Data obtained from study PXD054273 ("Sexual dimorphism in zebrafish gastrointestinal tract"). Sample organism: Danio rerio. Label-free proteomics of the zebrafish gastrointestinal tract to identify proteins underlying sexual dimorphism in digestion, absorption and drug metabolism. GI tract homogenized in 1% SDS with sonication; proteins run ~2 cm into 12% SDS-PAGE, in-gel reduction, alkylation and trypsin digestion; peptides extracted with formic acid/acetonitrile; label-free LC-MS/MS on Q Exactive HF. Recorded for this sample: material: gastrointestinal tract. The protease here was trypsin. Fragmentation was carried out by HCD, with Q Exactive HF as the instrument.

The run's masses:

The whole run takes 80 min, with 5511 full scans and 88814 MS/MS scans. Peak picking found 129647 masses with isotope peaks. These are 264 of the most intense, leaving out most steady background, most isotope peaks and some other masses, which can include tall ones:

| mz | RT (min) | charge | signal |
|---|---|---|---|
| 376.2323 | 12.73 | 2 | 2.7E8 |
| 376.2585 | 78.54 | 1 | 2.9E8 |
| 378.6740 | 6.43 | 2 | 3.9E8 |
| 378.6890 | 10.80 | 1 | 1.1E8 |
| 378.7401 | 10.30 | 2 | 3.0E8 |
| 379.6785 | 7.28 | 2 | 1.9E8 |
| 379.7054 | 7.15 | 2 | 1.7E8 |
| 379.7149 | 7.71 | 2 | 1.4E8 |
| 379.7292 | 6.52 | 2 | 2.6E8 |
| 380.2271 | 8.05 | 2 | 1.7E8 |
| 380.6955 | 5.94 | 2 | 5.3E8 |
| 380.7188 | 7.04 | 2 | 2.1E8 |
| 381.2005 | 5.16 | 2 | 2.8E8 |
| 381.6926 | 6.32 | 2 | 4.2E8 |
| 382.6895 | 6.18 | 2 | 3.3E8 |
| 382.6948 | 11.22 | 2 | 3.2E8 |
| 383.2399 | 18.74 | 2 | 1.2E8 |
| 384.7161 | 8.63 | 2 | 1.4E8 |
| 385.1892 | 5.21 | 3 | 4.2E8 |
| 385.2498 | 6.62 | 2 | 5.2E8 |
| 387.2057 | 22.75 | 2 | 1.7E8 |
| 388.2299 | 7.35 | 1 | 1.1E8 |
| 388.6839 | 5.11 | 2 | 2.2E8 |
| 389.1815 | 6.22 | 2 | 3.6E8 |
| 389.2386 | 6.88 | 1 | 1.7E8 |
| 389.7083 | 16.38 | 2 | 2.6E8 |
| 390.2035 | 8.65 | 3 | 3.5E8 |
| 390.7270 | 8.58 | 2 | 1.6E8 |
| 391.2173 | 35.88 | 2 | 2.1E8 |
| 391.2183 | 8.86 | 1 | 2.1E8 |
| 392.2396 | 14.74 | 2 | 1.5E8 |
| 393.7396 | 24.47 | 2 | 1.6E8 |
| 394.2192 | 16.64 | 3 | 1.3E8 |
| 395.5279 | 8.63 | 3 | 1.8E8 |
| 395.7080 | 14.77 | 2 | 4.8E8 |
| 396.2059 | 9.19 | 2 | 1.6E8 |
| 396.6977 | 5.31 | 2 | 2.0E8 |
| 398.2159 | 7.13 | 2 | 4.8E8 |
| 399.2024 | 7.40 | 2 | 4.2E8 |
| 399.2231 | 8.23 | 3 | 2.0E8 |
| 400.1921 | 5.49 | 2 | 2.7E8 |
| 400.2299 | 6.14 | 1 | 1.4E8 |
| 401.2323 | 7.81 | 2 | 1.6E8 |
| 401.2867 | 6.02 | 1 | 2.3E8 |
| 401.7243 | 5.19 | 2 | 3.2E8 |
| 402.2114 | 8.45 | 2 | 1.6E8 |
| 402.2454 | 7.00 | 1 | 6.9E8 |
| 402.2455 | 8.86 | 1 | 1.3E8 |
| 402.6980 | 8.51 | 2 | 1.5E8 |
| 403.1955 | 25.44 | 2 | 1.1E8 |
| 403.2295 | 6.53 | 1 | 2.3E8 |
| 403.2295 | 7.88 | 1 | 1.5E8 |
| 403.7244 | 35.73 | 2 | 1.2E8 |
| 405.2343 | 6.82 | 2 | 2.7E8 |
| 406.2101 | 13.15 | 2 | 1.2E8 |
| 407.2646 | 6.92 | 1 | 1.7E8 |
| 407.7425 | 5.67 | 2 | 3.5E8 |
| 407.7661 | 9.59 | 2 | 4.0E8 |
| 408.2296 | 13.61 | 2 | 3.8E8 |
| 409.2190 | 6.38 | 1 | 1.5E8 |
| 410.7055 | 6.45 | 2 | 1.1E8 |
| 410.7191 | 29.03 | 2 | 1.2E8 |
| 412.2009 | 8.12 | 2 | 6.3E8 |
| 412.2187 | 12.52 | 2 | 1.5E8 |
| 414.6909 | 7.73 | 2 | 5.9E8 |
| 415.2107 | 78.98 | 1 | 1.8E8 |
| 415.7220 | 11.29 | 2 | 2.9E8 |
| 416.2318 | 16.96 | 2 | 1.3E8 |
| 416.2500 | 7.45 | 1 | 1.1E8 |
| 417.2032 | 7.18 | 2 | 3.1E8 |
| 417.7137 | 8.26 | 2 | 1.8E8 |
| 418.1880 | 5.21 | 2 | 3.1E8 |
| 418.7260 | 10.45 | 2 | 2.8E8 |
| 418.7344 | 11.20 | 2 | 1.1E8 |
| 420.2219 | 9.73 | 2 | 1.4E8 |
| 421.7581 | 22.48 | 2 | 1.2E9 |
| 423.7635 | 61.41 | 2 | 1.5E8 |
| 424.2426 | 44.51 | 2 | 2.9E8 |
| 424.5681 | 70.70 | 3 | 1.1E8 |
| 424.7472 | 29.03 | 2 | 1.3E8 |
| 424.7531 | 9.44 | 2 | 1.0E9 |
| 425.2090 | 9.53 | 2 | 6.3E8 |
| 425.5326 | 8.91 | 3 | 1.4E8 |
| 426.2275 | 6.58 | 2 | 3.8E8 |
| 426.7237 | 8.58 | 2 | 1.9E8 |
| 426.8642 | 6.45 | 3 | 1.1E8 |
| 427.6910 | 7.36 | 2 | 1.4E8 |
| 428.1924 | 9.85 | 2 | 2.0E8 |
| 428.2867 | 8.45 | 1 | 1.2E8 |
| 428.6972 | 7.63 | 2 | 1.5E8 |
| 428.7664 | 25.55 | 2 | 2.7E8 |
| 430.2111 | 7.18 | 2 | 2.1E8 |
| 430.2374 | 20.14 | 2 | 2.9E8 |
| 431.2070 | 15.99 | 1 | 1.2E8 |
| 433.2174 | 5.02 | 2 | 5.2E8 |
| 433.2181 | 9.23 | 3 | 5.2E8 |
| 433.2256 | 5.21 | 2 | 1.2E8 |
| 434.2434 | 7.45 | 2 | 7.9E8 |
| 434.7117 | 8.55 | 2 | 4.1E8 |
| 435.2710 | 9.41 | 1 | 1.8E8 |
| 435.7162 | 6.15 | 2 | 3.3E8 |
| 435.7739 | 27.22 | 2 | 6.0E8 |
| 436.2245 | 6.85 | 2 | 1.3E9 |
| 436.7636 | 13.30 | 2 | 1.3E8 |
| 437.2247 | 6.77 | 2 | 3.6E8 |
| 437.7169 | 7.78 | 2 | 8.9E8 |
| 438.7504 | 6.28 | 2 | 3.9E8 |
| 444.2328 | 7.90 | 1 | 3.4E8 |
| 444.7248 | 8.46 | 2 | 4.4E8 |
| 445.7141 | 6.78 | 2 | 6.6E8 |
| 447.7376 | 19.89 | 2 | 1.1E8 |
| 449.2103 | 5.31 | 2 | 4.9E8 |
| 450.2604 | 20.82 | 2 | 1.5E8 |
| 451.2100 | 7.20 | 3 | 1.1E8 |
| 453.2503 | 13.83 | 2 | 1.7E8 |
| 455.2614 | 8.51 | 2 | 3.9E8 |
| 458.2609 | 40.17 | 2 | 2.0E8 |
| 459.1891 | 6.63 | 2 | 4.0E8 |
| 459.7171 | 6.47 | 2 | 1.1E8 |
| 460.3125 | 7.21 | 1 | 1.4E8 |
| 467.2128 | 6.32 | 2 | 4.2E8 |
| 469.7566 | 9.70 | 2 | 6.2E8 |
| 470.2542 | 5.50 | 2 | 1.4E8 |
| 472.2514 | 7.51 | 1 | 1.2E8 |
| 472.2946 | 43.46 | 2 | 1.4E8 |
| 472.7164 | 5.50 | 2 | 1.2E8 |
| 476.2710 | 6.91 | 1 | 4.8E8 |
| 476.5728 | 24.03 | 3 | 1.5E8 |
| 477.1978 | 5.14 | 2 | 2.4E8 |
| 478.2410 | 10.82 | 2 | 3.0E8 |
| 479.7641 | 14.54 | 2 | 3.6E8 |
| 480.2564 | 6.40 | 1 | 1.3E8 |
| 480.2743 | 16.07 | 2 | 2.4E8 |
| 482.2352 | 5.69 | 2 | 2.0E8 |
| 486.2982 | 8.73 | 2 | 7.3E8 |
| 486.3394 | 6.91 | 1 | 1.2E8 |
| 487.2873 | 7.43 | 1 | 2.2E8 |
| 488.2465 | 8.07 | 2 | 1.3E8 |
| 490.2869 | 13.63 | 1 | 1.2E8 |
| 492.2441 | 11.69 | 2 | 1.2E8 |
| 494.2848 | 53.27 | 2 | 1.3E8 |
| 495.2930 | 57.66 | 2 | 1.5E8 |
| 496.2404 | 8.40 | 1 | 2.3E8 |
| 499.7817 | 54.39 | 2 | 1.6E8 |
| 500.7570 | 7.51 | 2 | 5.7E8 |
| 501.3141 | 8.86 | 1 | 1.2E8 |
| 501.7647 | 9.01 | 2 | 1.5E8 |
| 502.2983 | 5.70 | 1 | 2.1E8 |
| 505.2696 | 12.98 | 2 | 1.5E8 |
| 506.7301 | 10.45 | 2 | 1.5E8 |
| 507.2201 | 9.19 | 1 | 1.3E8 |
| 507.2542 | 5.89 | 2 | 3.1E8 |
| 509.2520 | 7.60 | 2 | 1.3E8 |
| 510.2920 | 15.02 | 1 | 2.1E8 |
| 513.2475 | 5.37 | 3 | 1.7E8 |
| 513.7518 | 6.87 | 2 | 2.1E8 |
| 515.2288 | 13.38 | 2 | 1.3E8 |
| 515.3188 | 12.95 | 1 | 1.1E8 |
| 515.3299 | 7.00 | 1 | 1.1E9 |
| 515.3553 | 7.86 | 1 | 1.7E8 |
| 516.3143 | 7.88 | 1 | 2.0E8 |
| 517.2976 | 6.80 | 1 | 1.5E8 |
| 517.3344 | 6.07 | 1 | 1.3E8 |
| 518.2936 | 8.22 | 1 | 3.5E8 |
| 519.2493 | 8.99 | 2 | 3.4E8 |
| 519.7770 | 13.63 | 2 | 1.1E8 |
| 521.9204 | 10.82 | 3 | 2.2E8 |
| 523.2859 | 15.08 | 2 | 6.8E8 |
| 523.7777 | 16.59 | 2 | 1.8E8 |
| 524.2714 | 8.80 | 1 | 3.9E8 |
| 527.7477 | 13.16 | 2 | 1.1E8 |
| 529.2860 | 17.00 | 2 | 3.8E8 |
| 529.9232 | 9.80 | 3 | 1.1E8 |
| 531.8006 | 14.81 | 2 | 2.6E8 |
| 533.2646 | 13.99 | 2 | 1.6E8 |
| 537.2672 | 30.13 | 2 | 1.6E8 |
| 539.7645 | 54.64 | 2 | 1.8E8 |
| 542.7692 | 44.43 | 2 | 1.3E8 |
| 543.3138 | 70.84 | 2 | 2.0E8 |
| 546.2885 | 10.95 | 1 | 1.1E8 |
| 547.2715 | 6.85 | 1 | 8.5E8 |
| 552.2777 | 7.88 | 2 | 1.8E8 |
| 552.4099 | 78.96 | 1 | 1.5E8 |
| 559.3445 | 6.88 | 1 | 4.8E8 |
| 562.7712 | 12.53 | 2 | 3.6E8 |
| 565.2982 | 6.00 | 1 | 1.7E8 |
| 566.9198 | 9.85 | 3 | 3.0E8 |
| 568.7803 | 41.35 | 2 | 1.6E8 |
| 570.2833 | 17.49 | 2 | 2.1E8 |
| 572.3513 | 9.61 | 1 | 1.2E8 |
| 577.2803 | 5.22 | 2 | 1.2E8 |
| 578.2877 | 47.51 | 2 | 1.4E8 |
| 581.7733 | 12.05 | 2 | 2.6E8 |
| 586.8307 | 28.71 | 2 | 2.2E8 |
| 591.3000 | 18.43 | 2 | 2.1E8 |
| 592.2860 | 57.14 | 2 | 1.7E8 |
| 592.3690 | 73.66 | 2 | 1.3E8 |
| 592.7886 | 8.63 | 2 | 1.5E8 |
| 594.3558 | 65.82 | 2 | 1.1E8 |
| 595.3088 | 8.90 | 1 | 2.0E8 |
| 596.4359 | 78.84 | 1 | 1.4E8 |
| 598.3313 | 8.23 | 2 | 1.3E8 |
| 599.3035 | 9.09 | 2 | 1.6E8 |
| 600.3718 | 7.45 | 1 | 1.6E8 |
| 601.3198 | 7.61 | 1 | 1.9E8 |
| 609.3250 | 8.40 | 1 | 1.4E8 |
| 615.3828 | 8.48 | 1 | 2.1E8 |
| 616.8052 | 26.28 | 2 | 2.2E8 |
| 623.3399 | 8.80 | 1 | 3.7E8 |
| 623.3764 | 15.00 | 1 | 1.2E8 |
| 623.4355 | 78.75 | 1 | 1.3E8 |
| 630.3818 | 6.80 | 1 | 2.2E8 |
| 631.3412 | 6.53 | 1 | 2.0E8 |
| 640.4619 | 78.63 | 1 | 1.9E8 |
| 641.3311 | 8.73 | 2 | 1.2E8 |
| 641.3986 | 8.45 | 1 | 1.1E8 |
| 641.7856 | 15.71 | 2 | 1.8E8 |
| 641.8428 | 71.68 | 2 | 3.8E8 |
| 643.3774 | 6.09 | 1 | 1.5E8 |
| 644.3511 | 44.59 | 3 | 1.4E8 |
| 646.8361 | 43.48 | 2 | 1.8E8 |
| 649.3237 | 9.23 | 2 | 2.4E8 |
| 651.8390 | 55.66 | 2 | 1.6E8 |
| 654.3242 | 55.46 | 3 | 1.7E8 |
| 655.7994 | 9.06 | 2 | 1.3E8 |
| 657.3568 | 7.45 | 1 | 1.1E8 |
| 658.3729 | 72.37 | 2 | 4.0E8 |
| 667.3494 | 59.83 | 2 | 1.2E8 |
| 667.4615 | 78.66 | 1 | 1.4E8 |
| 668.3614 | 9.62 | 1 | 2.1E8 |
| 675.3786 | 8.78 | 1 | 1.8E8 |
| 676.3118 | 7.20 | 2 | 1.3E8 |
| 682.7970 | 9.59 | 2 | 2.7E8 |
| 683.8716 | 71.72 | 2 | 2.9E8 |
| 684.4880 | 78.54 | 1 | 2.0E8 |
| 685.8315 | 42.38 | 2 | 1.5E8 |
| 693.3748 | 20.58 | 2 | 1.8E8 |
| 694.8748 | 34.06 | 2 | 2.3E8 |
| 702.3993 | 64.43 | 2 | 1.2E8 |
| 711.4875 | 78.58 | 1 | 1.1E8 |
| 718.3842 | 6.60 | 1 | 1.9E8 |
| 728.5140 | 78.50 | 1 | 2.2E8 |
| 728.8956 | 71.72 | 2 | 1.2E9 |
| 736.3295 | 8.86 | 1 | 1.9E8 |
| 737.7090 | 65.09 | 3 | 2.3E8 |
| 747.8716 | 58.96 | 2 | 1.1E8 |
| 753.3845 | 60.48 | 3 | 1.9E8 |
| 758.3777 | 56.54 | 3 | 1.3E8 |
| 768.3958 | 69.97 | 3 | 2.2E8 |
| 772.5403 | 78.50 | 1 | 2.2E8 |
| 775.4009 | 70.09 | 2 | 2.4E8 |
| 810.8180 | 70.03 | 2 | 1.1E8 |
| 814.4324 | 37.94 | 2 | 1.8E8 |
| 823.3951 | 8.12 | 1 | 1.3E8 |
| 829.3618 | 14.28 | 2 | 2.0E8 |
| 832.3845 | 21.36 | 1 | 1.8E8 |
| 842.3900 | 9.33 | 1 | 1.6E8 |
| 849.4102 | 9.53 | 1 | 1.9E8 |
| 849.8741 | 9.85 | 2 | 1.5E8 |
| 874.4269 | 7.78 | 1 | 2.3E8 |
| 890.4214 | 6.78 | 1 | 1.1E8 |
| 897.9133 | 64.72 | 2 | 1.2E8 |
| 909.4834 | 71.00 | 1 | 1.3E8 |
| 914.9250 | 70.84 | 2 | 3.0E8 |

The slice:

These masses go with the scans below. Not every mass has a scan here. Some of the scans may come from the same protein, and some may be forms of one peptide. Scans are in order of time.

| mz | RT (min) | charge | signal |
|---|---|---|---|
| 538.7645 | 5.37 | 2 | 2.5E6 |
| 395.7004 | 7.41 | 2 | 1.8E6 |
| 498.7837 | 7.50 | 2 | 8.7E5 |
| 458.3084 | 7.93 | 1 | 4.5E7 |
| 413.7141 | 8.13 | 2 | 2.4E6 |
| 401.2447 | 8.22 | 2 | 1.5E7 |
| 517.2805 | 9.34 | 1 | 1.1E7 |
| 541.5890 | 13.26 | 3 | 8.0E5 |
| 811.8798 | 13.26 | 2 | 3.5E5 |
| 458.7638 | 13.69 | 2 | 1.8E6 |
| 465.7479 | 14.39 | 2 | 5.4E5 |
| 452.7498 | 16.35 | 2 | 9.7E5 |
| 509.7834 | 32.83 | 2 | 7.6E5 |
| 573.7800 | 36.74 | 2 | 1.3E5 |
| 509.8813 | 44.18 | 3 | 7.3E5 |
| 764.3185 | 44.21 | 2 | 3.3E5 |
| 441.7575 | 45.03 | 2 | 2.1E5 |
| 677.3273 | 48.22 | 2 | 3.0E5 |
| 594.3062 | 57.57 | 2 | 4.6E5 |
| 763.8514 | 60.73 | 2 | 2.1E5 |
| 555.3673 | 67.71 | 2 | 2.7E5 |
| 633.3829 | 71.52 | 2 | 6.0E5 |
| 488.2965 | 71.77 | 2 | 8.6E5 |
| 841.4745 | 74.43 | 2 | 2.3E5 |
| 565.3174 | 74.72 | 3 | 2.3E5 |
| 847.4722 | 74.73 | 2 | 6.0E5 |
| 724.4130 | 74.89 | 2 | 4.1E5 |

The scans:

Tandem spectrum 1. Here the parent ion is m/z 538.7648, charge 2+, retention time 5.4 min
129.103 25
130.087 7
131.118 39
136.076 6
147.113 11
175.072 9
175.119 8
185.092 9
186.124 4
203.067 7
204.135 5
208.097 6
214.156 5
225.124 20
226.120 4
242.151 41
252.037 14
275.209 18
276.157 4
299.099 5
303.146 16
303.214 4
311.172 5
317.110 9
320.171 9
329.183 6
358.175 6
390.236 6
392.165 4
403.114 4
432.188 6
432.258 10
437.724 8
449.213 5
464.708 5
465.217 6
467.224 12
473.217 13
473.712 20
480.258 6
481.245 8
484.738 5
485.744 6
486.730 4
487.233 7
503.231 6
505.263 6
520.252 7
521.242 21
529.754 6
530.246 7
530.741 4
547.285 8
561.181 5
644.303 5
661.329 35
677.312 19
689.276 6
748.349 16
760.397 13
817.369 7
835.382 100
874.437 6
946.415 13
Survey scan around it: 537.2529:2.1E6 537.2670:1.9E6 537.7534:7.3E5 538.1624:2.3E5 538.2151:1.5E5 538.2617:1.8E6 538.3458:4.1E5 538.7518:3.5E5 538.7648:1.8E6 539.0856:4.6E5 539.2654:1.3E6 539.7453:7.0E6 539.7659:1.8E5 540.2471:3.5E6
Top candidate: LQSAGDDDKK
Match confidence: confident, 99%
Ions assigned: 129.103: y1-H2O; 130.087: y1-NH3; 147.113: y1; 214.156: a2; 225.124: b2-NH3; 242.151: b2; 275.209: y2; 311.172: b3-H2O; 329.183: b3; 390.236: y3; 403.114: int(GDDD); 473.217: y9-H2O++; 473.712: y9-NH3++; 505.263: y4; 677.312: y6; 748.349: y7; 817.369: y8-H2O; 835.382: y8; 946.415: y9-NH3
Likely co-fragmented peptide: DSNVNDERK (2+), giving 203.067: b2; 303.214: y2; 317.110: b3; 432.258: y3; 547.285: y4; 661.329: y5; 760.397: y6; 874.437: y7

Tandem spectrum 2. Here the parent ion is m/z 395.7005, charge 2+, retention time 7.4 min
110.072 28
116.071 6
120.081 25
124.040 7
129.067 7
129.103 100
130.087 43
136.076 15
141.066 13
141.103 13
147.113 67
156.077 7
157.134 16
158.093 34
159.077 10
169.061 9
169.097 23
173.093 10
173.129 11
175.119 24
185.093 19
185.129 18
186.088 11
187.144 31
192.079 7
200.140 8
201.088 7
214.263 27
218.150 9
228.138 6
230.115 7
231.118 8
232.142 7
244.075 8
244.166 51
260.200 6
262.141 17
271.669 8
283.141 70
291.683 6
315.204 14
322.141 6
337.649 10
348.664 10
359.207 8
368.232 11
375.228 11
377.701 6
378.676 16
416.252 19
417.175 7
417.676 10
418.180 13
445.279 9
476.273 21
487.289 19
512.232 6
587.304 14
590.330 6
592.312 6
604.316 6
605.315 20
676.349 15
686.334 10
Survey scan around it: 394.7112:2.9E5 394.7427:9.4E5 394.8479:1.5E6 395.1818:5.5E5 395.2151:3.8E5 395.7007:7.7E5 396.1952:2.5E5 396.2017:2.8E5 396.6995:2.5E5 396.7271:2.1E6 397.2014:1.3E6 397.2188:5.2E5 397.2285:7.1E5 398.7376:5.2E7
Top candidate: NAETLDK
Match confidence: fairly confident, 95%
Ions assigned: 129.103: y1-H2O; 130.087: y1-NH3; 147.113: y1; 158.093: a2; 169.061: b2-NH3; 186.088: b2; 262.141: y2; 375.228: y3; 476.273: y4; 512.232: b5-NH3; 587.304: y5-H2O; 605.315: y5; 676.349: y6

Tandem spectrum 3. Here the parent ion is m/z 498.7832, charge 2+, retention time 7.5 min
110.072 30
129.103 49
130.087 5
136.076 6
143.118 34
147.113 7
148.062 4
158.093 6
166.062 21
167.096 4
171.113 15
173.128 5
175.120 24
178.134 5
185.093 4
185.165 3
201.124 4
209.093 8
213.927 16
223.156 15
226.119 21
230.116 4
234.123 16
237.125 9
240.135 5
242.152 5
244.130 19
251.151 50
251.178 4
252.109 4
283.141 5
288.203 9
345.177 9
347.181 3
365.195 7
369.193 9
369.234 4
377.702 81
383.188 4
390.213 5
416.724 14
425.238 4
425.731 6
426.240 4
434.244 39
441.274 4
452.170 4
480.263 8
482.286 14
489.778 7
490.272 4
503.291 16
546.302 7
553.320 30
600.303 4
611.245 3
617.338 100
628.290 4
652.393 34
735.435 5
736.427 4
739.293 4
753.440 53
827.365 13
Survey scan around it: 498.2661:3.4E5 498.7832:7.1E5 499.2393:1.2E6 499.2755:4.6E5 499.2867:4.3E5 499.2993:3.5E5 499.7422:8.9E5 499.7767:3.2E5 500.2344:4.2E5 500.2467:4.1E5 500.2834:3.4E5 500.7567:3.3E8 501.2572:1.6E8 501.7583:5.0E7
Top candidate: DKTVALGHR
Match confidence: confident, 99%
Ions assigned: 110.072: immonium H; 158.093: y1-NH3; 175.120: y1; 226.119: b2-H2O; 242.152: int(ALG); 244.130: b2; 345.177: b3; 426.240: b4-H2O; 441.274: y8++; 482.286: y4; 489.778: precursor-H2O++; 490.272: precursor-NH3++; 553.320: y5; 652.393: y6; 735.435: y7-H2O; 753.440: y7

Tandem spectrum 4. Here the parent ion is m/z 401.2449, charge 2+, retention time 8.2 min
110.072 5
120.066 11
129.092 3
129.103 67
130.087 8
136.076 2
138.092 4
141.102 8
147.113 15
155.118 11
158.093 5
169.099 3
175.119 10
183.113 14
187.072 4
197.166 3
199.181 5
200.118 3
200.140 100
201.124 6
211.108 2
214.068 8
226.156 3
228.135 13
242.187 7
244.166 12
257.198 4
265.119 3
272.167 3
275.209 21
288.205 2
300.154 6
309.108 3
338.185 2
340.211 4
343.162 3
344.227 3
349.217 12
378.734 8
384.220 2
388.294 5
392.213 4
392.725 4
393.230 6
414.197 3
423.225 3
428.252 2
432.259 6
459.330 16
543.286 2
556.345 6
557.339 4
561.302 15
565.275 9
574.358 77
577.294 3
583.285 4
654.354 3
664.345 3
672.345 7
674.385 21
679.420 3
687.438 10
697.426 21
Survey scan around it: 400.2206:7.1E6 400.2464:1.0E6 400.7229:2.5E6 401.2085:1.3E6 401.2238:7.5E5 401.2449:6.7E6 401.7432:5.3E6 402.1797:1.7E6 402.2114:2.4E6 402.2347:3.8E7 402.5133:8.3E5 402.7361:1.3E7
Top candidate: NIDAIKK
Match confidence: confident, 99%
Ions assigned: 129.103: y1-H2O; 130.087: y1-NH3; 147.113: y1; 187.072: int(DA); 200.140: a2; 211.108: b2-NH3; 228.135: b2; 242.187: int(IK); 257.198: y2-H2O; 275.209: y2; 300.154: int(IDA); 343.162: b3; 344.227: y6++; 388.294: y3; 414.197: b4; 428.252: int(DAIK); 459.330: y4; 556.345: y5-H2O; 574.358: y5; 687.438: y6

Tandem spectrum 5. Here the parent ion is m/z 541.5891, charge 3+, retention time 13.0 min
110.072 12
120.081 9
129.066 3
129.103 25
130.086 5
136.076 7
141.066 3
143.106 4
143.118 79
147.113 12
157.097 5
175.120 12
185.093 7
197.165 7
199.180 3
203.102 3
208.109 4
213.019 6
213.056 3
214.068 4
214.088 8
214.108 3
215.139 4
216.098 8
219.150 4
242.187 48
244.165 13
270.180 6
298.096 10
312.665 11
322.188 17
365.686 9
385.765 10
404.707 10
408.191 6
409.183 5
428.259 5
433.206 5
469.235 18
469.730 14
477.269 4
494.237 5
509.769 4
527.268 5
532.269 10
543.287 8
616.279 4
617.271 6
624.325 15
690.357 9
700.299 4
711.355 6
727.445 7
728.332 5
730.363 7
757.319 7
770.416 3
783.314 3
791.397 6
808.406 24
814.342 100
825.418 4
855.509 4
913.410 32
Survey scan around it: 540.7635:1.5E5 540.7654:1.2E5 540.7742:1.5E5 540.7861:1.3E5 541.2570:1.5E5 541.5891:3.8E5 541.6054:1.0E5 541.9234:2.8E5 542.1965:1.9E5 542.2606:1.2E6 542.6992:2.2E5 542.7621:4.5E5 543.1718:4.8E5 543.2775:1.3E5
Top candidate: TNQDGEGIPSPTGGHR
Match confidence: fairly confident, 90%
Ions assigned: 110.072: immonium H; 175.120: y1; 216.098: b2; 312.665: y6++; 404.707: y8++; 527.268: y5; 624.325: y6; 711.355: y7; 808.406: y8

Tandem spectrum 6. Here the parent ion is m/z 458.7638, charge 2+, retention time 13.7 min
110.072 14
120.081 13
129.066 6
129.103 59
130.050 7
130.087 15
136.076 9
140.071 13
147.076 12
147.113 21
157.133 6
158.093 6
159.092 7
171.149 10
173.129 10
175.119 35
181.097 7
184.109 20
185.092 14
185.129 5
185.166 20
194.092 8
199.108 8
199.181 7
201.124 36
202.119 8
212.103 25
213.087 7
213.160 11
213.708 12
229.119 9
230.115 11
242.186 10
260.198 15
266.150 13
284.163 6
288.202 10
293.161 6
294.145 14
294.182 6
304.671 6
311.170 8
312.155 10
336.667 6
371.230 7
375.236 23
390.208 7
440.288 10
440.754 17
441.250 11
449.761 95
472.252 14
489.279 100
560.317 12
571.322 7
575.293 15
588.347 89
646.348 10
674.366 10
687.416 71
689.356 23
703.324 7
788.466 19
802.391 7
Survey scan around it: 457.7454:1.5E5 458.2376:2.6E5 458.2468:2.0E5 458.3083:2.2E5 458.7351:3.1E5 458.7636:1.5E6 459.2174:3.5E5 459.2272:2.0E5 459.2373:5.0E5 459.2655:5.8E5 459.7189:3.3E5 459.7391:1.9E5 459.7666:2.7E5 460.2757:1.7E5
Top candidate: QTVVNSIR
Match confidence: confident, 99%
Ions assigned: 158.093: y1-NH3; 173.129: int(TV-CO); 175.119: y1; 201.124: int(TV); 202.119: a2; 212.103: b2-H2O; 213.087: b2-NH3; 230.115: b2; 288.202: y2; 311.170: b3-H2O; 312.155: b3-NH3; 375.236: y3; 449.761: precursor-H2O++; 472.252: y4-NH3; 489.279: y4; 571.322: y5-NH3; 588.347: y5; 687.416: y6; 788.466: y7

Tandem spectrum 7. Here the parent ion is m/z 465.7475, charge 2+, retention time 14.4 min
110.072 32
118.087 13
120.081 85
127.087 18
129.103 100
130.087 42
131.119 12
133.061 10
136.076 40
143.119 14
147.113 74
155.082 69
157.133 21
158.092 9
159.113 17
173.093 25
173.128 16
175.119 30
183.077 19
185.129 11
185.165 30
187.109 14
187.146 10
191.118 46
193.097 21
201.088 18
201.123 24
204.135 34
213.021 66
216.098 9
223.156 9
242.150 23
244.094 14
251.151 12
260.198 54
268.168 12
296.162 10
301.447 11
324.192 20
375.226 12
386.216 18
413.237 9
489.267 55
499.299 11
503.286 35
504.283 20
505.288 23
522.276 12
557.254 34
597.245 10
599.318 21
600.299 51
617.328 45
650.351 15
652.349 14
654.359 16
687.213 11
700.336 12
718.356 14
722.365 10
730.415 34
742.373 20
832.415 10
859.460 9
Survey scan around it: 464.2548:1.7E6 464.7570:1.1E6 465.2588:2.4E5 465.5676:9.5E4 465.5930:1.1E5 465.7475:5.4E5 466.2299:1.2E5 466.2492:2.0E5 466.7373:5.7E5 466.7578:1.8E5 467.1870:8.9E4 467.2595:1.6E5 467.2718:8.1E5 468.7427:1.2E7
Top candidate: EALQNDLK
Match confidence: confident, 98%
Ions assigned: 129.103: y1-H2O; 130.087: y1-NH3; 147.113: y1; 173.093: a2; 183.077: b2-H2O; 201.088: b2; 260.198: y2; 296.162: b3-H2O; 375.226: y3; 489.267: y4; 599.318: y5-H2O; 600.299: y5-NH3; 617.328: y5; 730.415: y6

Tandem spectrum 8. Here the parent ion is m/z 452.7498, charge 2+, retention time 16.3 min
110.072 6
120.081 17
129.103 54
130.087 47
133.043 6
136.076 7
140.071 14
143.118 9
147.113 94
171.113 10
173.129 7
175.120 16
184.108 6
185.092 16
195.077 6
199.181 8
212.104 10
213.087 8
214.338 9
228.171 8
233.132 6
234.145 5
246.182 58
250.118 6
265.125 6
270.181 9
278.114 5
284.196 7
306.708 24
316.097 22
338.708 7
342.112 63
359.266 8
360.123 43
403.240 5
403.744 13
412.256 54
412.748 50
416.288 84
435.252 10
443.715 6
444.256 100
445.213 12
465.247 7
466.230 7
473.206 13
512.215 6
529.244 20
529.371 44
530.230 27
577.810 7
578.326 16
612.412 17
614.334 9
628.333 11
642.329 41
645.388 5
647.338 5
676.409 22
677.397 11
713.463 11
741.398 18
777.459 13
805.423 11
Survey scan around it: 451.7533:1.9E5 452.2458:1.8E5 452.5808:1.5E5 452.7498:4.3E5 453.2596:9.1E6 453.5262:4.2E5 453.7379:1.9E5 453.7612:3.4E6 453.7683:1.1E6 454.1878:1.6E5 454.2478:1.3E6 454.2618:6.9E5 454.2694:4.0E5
Top candidate: VC(cam)QLLGSK
Match confidence: fairly confident, 90%
Ions assigned: 129.103: y1-H2O; 130.087: y1-NH3; 133.043: immonium C(cam); 147.113: y1; 234.145: y2; 614.334: b5; 645.388: y6; 805.423: y7

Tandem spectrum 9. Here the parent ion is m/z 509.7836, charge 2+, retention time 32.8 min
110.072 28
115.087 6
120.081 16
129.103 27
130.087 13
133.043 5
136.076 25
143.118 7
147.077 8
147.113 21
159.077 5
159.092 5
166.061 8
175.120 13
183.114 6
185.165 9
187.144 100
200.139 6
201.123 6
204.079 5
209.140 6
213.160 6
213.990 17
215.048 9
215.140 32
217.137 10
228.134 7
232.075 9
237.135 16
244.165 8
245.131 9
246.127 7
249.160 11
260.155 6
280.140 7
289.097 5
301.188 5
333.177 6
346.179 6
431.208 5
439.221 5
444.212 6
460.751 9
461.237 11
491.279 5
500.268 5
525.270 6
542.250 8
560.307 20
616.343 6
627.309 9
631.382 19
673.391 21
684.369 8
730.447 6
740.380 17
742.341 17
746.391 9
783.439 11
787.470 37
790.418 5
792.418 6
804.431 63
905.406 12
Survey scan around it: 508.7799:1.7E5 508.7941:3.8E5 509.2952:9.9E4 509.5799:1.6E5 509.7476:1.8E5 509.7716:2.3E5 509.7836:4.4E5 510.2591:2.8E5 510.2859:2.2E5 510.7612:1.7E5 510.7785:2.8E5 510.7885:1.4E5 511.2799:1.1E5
Top candidate: TLMLVQADK
Match confidence: confident, 99%
Ions assigned: 129.103: y1-H2O; 130.087: y1-NH3; 147.113: y1; 187.144: a2; 215.140: b2; 333.177: y3; 346.179: b3; 444.212: y4-NH3; 461.237: y4; 560.307: y5; 673.391: y6; 804.431: y7

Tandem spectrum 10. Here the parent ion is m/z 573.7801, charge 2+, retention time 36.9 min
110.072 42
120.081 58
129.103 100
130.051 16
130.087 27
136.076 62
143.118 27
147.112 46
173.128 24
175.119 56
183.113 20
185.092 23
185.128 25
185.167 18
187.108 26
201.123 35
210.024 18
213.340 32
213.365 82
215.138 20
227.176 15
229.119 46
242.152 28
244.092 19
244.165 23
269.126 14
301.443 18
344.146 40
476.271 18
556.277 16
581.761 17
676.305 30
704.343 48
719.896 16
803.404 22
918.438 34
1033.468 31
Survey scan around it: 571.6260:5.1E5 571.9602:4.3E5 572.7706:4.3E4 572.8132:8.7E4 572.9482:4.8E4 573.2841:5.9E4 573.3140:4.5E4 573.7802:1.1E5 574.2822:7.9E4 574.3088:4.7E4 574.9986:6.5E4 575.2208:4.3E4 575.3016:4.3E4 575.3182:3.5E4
Top candidate: LDDVLEDAEK
Match confidence: confident, 99%
Ions assigned: 129.103: y1-H2O; 130.087: y1-NH3; 147.112: y1; 201.123: a2; 229.119: b2; 344.146: b3; 704.343: y6; 803.404: y7; 918.438: y8; 1033.468: y9

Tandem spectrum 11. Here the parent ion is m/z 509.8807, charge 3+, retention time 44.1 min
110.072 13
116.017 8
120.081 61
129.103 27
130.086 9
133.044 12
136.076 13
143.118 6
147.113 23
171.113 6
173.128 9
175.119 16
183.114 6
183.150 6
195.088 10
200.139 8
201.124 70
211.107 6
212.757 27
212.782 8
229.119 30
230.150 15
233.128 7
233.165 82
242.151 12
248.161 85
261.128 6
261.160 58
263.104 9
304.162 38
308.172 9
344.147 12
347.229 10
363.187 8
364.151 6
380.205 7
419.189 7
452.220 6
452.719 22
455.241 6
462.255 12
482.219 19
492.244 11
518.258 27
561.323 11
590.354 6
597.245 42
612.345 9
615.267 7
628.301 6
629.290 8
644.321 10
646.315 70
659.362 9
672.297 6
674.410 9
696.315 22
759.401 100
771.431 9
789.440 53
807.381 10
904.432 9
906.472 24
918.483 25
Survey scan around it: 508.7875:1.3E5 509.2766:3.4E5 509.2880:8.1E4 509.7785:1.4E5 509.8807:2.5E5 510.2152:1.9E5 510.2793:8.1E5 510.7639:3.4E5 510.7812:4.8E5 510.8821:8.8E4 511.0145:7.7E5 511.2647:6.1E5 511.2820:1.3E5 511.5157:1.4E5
Top candidate: GHIFC(cam)GC(cam)VDC(cam)FR
Match confidence: confident, 99%
Ions assigned: 110.072: immonium H; 120.081: immonium F; 133.044: immonium C(cam); 175.119: y1; 195.088: b2; 308.172: b3; 455.241: b4; 482.219: y3; 597.245: y4; 615.267: b5; 672.297: b6; 696.315: y5
Likely co-fragmented peptide: LFIQVDER (2+), giving 261.160: b2; 304.162: y2; 419.189: y3; 518.258: y4; 646.315: y5; 759.401: y6; 906.472: y7

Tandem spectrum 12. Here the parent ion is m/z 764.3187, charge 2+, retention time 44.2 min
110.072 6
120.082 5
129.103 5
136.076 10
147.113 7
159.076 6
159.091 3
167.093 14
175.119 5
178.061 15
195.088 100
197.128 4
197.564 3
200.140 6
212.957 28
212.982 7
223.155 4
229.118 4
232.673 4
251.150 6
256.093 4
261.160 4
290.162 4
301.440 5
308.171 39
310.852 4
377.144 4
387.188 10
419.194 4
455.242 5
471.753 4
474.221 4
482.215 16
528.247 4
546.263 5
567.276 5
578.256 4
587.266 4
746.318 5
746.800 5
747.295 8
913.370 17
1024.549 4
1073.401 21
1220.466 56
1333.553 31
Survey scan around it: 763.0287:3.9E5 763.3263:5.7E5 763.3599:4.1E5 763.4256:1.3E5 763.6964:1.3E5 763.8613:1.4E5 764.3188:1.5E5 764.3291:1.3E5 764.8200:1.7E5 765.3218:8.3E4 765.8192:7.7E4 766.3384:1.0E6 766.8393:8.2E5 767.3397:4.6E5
Same neutral mass as scan 11, at another charge and at about the same time. The peaks in common include that scan's b2, b3, b4, y1 and y3.
Top candidate: GHIFC(cam)GC(cam)VDC(cam)FR
Match confidence: confident, 99%
Ions assigned: 110.072: immonium H; 120.082: immonium F; 167.093: a2; 175.119: y1; 195.088: b2; 223.155: int(HI-CO); 251.150: int(HI); 261.160: int(IF); 290.162: b3-H2O; 308.171: b3; 455.242: b4; 482.215: y3; 913.370: y7; 1073.401: y8; 1220.466: y9; 1333.553: y10

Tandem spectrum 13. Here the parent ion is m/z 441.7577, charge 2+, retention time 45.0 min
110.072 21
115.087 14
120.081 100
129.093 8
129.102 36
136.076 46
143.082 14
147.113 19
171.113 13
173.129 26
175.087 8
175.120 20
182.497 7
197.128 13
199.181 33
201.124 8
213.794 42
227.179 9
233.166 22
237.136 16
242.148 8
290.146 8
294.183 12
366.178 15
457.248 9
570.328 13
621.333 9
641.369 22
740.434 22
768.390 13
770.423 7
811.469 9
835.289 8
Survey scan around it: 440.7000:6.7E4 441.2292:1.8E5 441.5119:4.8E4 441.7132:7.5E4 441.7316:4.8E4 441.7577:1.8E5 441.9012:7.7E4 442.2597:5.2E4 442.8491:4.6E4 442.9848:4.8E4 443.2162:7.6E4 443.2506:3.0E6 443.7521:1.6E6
Top candidate: AAVALYFK
Match confidence: confident, 99%
Ions assigned: 115.087: a2; 120.081: immonium F; 129.102: y1-H2O; 136.076: immonium Y; 143.082: b2; 147.113: y1; 171.113: int(AV); 242.148: b3; 294.183: y2; 457.248: y3; 570.328: y4; 641.369: y5; 740.434: y6; 811.469: y7

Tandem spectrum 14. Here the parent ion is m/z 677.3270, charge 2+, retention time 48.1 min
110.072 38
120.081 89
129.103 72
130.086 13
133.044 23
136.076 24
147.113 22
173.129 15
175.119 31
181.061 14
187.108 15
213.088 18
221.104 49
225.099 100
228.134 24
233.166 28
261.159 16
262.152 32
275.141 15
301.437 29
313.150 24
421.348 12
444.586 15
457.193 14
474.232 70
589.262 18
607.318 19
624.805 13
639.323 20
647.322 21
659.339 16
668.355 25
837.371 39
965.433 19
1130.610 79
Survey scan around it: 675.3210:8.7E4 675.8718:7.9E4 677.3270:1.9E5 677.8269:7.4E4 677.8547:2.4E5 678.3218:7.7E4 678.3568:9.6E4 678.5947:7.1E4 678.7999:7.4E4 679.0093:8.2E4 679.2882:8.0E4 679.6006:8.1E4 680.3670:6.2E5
Top candidate: FLQQFTDPDSR
Match confidence: confident, 99%
Ions assigned: 120.081: immonium F; 175.119: y1; 233.166: a2; 261.159: b2; 262.152: y2; 474.232: y4; 589.262: y5; 647.322: b5-NH3; 837.371: y7; 965.433: y8

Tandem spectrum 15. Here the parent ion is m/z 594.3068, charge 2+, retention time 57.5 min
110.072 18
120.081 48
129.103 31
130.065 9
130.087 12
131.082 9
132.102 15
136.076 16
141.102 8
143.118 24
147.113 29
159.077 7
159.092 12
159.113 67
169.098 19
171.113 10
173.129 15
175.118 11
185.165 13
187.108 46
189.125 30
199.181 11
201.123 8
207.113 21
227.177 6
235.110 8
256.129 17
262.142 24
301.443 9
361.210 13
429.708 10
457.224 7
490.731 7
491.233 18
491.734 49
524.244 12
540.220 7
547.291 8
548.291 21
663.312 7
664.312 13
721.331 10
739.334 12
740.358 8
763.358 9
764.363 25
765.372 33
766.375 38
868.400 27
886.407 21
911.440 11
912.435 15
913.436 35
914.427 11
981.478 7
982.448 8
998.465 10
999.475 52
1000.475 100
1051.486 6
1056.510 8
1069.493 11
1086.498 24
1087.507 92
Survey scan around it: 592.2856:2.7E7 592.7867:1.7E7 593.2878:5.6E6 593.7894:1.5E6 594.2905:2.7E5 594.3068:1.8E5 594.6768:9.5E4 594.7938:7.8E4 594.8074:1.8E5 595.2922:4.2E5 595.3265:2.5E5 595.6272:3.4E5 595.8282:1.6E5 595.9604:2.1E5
Top candidate: SAVEHAGSFIGI
Match confidence: confident, 99%
Ions assigned: 110.072: immonium H; 120.081: immonium F; 131.082: a2; 132.102: y1; 159.077: b2; 171.113: y2-H2O; 189.125: y2; 491.233: b10-H2O++; 524.244: b5; 721.331: b8-H2O; 739.334: b8; 868.400: b9-H2O; 886.407: b9; 981.478: b10-H2O; 999.475: b10; 1056.510: b11

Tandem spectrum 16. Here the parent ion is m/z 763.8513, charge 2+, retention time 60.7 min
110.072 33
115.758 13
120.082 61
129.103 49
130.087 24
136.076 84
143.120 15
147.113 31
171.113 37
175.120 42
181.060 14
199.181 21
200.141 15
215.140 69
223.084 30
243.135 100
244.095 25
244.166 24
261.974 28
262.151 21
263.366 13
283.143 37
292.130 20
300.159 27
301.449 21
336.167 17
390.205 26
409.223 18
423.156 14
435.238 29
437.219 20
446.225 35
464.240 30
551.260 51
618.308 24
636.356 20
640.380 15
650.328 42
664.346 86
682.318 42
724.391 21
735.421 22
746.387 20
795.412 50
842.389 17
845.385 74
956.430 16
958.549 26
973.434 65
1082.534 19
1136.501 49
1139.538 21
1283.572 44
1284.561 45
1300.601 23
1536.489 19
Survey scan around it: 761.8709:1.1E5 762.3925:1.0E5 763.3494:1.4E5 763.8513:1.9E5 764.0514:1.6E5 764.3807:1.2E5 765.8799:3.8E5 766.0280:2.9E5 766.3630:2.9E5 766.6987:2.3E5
Top candidate: LEFYQYYQESR with an M+1 precursor
Match confidence: confident, 99%
Ions assigned: 120.082: immonium F; 136.076: immonium Y; 175.120: y1; 215.140: a2; 243.135: b2; 262.151: y2; 390.205: b3; 682.318: y5; 845.385: y6; 956.430: y7-NH3; 973.434: y7; 1136.501: y8; 1283.572: y9

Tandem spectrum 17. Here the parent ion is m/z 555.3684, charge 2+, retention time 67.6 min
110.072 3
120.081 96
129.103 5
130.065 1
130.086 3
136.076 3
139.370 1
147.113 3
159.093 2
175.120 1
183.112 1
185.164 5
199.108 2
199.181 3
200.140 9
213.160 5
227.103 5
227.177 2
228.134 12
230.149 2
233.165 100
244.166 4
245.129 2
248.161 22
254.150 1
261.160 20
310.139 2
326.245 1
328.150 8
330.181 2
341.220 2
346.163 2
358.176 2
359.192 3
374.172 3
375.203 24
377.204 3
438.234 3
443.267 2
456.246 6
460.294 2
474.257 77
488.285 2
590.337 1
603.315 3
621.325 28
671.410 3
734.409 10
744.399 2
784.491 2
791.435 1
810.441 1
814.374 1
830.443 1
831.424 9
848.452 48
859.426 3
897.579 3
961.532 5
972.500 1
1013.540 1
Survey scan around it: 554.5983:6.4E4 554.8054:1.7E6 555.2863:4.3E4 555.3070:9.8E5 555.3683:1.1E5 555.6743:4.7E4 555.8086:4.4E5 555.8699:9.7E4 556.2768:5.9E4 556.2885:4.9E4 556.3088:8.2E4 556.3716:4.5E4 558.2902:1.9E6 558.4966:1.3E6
Top candidate: VLLLLNTVPK
Match confidence: fairly confident, 90%
Ions assigned: 129.103: y1-H2O; 130.086: y1-NH3; 147.113: y1; 185.164: a2; 213.160: b2; 244.166: y2; 326.245: b3; 671.410: y6; 784.491: y7; 897.579: y8
Likely co-fragmented peptide: FINLFPETK (2+), giving 248.161: y2; 261.160: b2; 375.203: b3; 377.204: y3; 474.257: y4; 488.285: b4; 621.325: y5; 734.409: y6; 848.452: y7; 961.532: y8

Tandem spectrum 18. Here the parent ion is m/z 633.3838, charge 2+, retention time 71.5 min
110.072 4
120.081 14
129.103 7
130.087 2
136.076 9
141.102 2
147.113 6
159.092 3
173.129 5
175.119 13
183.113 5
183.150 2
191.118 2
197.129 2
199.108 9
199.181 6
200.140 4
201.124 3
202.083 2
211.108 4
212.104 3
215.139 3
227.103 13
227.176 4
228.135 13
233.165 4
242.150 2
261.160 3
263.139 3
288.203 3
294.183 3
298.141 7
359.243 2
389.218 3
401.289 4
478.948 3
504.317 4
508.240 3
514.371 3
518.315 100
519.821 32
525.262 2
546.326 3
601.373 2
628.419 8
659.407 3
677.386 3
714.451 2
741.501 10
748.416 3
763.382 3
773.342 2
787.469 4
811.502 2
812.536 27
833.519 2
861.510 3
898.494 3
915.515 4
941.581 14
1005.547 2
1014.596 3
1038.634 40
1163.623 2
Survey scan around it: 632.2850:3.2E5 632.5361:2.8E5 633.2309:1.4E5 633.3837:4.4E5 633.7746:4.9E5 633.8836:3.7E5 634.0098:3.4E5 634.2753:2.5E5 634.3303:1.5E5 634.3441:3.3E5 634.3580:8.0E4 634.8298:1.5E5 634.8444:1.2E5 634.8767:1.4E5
Top candidate: INPEALNLLIR
Match confidence: confident, 99%
Ions assigned: 175.119: y1; 200.140: a2; 211.108: b2-NH3; 228.135: b2; 288.203: y2; 298.141: int(PEA); 401.289: y3; 508.240: b5-NH3; 514.371: y4; 519.821: y9++; 525.262: b5; 628.419: y5; 741.501: y6; 812.536: y7; 941.581: y8; 1038.634: y9

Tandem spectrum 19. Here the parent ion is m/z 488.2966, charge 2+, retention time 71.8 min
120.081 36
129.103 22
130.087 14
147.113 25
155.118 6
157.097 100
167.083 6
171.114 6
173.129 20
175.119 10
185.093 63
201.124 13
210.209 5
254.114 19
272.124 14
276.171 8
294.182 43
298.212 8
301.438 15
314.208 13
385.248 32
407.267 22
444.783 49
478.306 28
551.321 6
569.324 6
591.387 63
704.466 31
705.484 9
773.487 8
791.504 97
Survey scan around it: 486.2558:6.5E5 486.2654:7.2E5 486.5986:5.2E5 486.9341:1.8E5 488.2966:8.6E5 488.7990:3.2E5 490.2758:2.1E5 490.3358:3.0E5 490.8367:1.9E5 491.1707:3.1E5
Top candidate: SPSILAIFK
Match confidence: confident, 99%
Ions assigned: 120.081: immonium F; 129.103: y1-H2O; 130.087: y1-NH3; 147.113: y1; 157.097: a2; 167.083: b2-H2O; 173.129: int(SI-CO); 185.093: b2; 201.124: int(SI); 254.114: b3-H2O; 272.124: b3; 276.171: y2-H2O; 294.182: y2; 298.212: int(ILA); 314.208: int(SIL); 385.248: int(SILA); 407.267: y3; 444.783: y8++; 478.306: y4; 551.321: b6-H2O; 569.324: b6; 591.387: y5; 704.466: y6; 773.487: y7-H2O; 791.504: y7

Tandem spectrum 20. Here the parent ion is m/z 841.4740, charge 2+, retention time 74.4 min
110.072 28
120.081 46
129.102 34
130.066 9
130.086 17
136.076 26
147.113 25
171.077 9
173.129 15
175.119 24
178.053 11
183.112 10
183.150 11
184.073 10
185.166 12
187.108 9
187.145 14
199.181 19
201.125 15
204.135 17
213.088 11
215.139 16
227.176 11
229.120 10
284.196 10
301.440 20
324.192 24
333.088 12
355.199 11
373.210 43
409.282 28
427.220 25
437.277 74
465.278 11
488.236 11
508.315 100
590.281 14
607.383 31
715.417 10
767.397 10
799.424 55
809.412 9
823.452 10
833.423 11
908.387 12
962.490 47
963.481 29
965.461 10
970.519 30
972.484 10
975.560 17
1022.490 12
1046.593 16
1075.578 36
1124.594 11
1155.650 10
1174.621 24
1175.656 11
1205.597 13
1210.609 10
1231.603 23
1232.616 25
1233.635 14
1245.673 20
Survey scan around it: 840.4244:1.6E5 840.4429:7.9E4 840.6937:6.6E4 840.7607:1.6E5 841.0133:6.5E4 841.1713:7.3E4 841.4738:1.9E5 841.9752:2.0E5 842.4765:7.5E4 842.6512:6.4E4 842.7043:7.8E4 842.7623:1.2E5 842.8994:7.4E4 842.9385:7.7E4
Top candidate: (pyro)-QVIIAVLYPTIDPEK
Match confidence: confident, 99%
Ions assigned: 129.102: y1-H2O; 130.086: y1-NH3; 136.076: immonium Y; 147.113: y1; 183.112: a2; 187.145: int(TI-CO); 199.181: int(II-CO); 201.125: int(ID-CO); 213.088: int(DP); 215.139: int(TI); 227.176: int(II); 229.120: int(ID); 284.196: int(IAV); 324.192: b3; 355.199: y3-H2O; 373.210: y3; 409.282: a4; 427.220: int(PTID); 437.277: b4; 488.236: y4; 508.315: b5; 607.383: b6; 799.424: y7; 962.490: y8; 1075.578: y9; 1245.673: y11

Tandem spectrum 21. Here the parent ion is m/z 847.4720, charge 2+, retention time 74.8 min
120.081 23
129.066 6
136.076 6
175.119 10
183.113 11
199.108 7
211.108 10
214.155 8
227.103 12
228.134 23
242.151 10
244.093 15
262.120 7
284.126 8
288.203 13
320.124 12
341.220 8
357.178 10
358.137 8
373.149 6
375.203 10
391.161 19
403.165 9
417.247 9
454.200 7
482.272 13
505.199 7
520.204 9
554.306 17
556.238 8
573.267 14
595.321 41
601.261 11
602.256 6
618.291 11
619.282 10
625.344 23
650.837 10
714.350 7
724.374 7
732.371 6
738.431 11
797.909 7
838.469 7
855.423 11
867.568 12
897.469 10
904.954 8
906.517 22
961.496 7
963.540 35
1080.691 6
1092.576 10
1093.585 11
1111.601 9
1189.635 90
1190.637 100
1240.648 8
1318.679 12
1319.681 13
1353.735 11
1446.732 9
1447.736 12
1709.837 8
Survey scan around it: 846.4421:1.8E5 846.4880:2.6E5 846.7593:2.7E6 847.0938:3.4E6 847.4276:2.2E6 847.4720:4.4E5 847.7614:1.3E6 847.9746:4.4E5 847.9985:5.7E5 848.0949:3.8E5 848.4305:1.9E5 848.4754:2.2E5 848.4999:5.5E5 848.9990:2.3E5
Top candidate: QLVLETLYALTSNTK
Match confidence: fairly confident, 90%
Ions assigned: 136.076: immonium Y; 214.155: a2; 242.151: b2; 341.220: b3; 838.469: precursor-H2O++; 897.469: y8; 1093.585: y10-H2O; 1111.601: y10; 1240.648: y11; 1353.735: y12
Likely co-fragmented peptide: LNENFLVDFGAEPEGPALAHELR (3+), giving 175.119: y1; 228.134: b2; 288.203: y2; 357.178: b3; 417.247: y3; 554.306: y4; 618.291: b5; 625.344: y5; 738.431: y6; 906.517: y8; 963.540: y9; 1189.635: y11; 1318.679: y12; 1446.732: y14

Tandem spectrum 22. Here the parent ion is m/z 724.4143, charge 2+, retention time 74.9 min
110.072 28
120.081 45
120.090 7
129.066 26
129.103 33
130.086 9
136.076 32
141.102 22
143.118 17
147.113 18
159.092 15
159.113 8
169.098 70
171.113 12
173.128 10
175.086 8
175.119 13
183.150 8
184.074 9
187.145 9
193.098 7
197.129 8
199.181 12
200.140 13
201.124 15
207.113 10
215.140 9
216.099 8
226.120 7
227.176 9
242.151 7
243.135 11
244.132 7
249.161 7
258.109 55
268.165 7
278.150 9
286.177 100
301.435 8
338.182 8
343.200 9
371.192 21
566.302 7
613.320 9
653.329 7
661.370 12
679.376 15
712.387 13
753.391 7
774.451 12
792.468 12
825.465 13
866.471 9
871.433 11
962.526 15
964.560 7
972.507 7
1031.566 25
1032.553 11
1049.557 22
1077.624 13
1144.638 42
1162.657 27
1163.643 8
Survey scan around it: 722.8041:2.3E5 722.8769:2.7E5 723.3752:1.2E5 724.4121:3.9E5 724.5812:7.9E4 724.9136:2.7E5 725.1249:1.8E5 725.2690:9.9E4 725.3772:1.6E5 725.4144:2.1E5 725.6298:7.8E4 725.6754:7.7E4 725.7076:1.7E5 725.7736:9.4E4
Top candidate: GAEILEVLHSLPAV
Match confidence: confident, 99%
Ions assigned: 110.072: immonium H; 129.066: b2; 171.113: y2-H2O; 258.109: b3; 268.165: y3-H2O; 286.177: y3; 338.182: int(LHS); 343.200: a4; 371.192: b4; 613.320: b6; 712.387: b7; 825.465: b8; 962.526: b9; 964.560: y9; 1031.566: b10-H2O; 1049.557: b10; 1077.624: y10; 1144.638: b11-H2O; 1162.657: b11

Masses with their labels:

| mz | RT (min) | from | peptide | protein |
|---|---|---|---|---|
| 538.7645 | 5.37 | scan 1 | LQSAGDDDKK | slc29a1b |
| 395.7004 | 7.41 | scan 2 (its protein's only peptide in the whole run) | NAETLDK | ap1g2 (rests on one peptide) |
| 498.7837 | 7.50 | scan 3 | DKTVALGHR | psmd6 |
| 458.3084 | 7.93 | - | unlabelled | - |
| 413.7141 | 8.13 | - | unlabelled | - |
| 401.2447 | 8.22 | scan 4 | NIDAIKK | a variant or close relative of si:dkey-58f10.12 |
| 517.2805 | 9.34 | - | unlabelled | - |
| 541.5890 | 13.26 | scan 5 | TNQDGEGIPSPTGGHR | si:dkey-58f10.12 |
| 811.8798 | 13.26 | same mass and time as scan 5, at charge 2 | TNQDGEGIPSPTGGHR | si:dkey-58f10.12 |
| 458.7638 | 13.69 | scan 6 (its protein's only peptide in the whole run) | QTVVNSIR | atl2 (rests on one peptide) |
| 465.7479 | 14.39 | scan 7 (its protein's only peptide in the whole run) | EALQNDLK | impa1 (rests on one peptide) |
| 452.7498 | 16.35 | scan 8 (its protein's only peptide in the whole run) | VC(cam)QLLGSK | naprt (rests on one peptide) |
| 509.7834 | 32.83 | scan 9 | TLMLVQADK | a variant or close relative of si:dkey-58f10.12 |
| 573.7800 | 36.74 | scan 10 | LDDVLEDAEK | psmd6 |
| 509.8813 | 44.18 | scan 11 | GHIFC(cam)GC(cam)VDC(cam)FR | si:dkey-58f10.12 |
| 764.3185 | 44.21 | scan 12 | GHIFC(cam)GC(cam)VDC(cam)FR | si:dkey-58f10.12 |
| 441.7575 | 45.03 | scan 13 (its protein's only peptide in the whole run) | AAVALYFK | nat8l2 (rests on one peptide) |
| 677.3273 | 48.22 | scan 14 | FLQQFTDPDSR | mcm4 |
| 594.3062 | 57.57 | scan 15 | SAVEHAGSFIGI | DnaJ homolog subfamily C member 13 isoform X3 (A0AC58IT53) |
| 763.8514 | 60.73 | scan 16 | LEFYQYYQESR with an M+1 precursor | slc29a1b |
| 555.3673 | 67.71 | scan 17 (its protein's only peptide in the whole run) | VLLLLNTVPK | nr3c1 (rests on one peptide) |
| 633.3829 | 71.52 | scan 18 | INPEALNLLIR | lonp1 |
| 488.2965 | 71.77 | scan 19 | SPSILAIFK | a variant or close relative of slc29a1b |
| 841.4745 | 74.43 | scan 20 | (pyro)-QVIIAVLYPTIDPEK | si:dkey-58f10.12 |
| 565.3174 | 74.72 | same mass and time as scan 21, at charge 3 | QLVLETLYALTSNTK | DnaJ homolog subfamily C member 13 isoform X3 (A0AC58IT53) |
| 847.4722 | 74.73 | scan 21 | QLVLETLYALTSNTK | DnaJ homolog subfamily C member 13 isoform X3 (A0AC58IT53) |
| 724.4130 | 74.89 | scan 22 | GAEILEVLHSLPAV | psmd6 |

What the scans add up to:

- Scans 1, 16 and 19: 3 peptides of Equilibrative nucleoside transporter 1 (slc29a1b, A0ACD6B7M7) or of its close relatives.
- Scans 3, 10 and 22: 3 peptides of 26S proteasome non-ATPase regulatory subunit 6 (psmd6, Q7ZWE5). These scans cover residues 81-90, 126-134 and 240-253 of its 386 residues.
- Scans 4, 5, 9, 11, 12 and 20: 5 peptides of Uncharacterized protein LOC100332352 (si:dkey-58f10.12, A0A8M9QES2) or of its close relatives.
- Scans 15 and 21: 2 peptides of DnaJ homolog subfamily C member 13 isoform X3 (LOC101887092, A0AC58IT53). These scans cover residues 206-217 and 1886-1900 of its 2295 residues.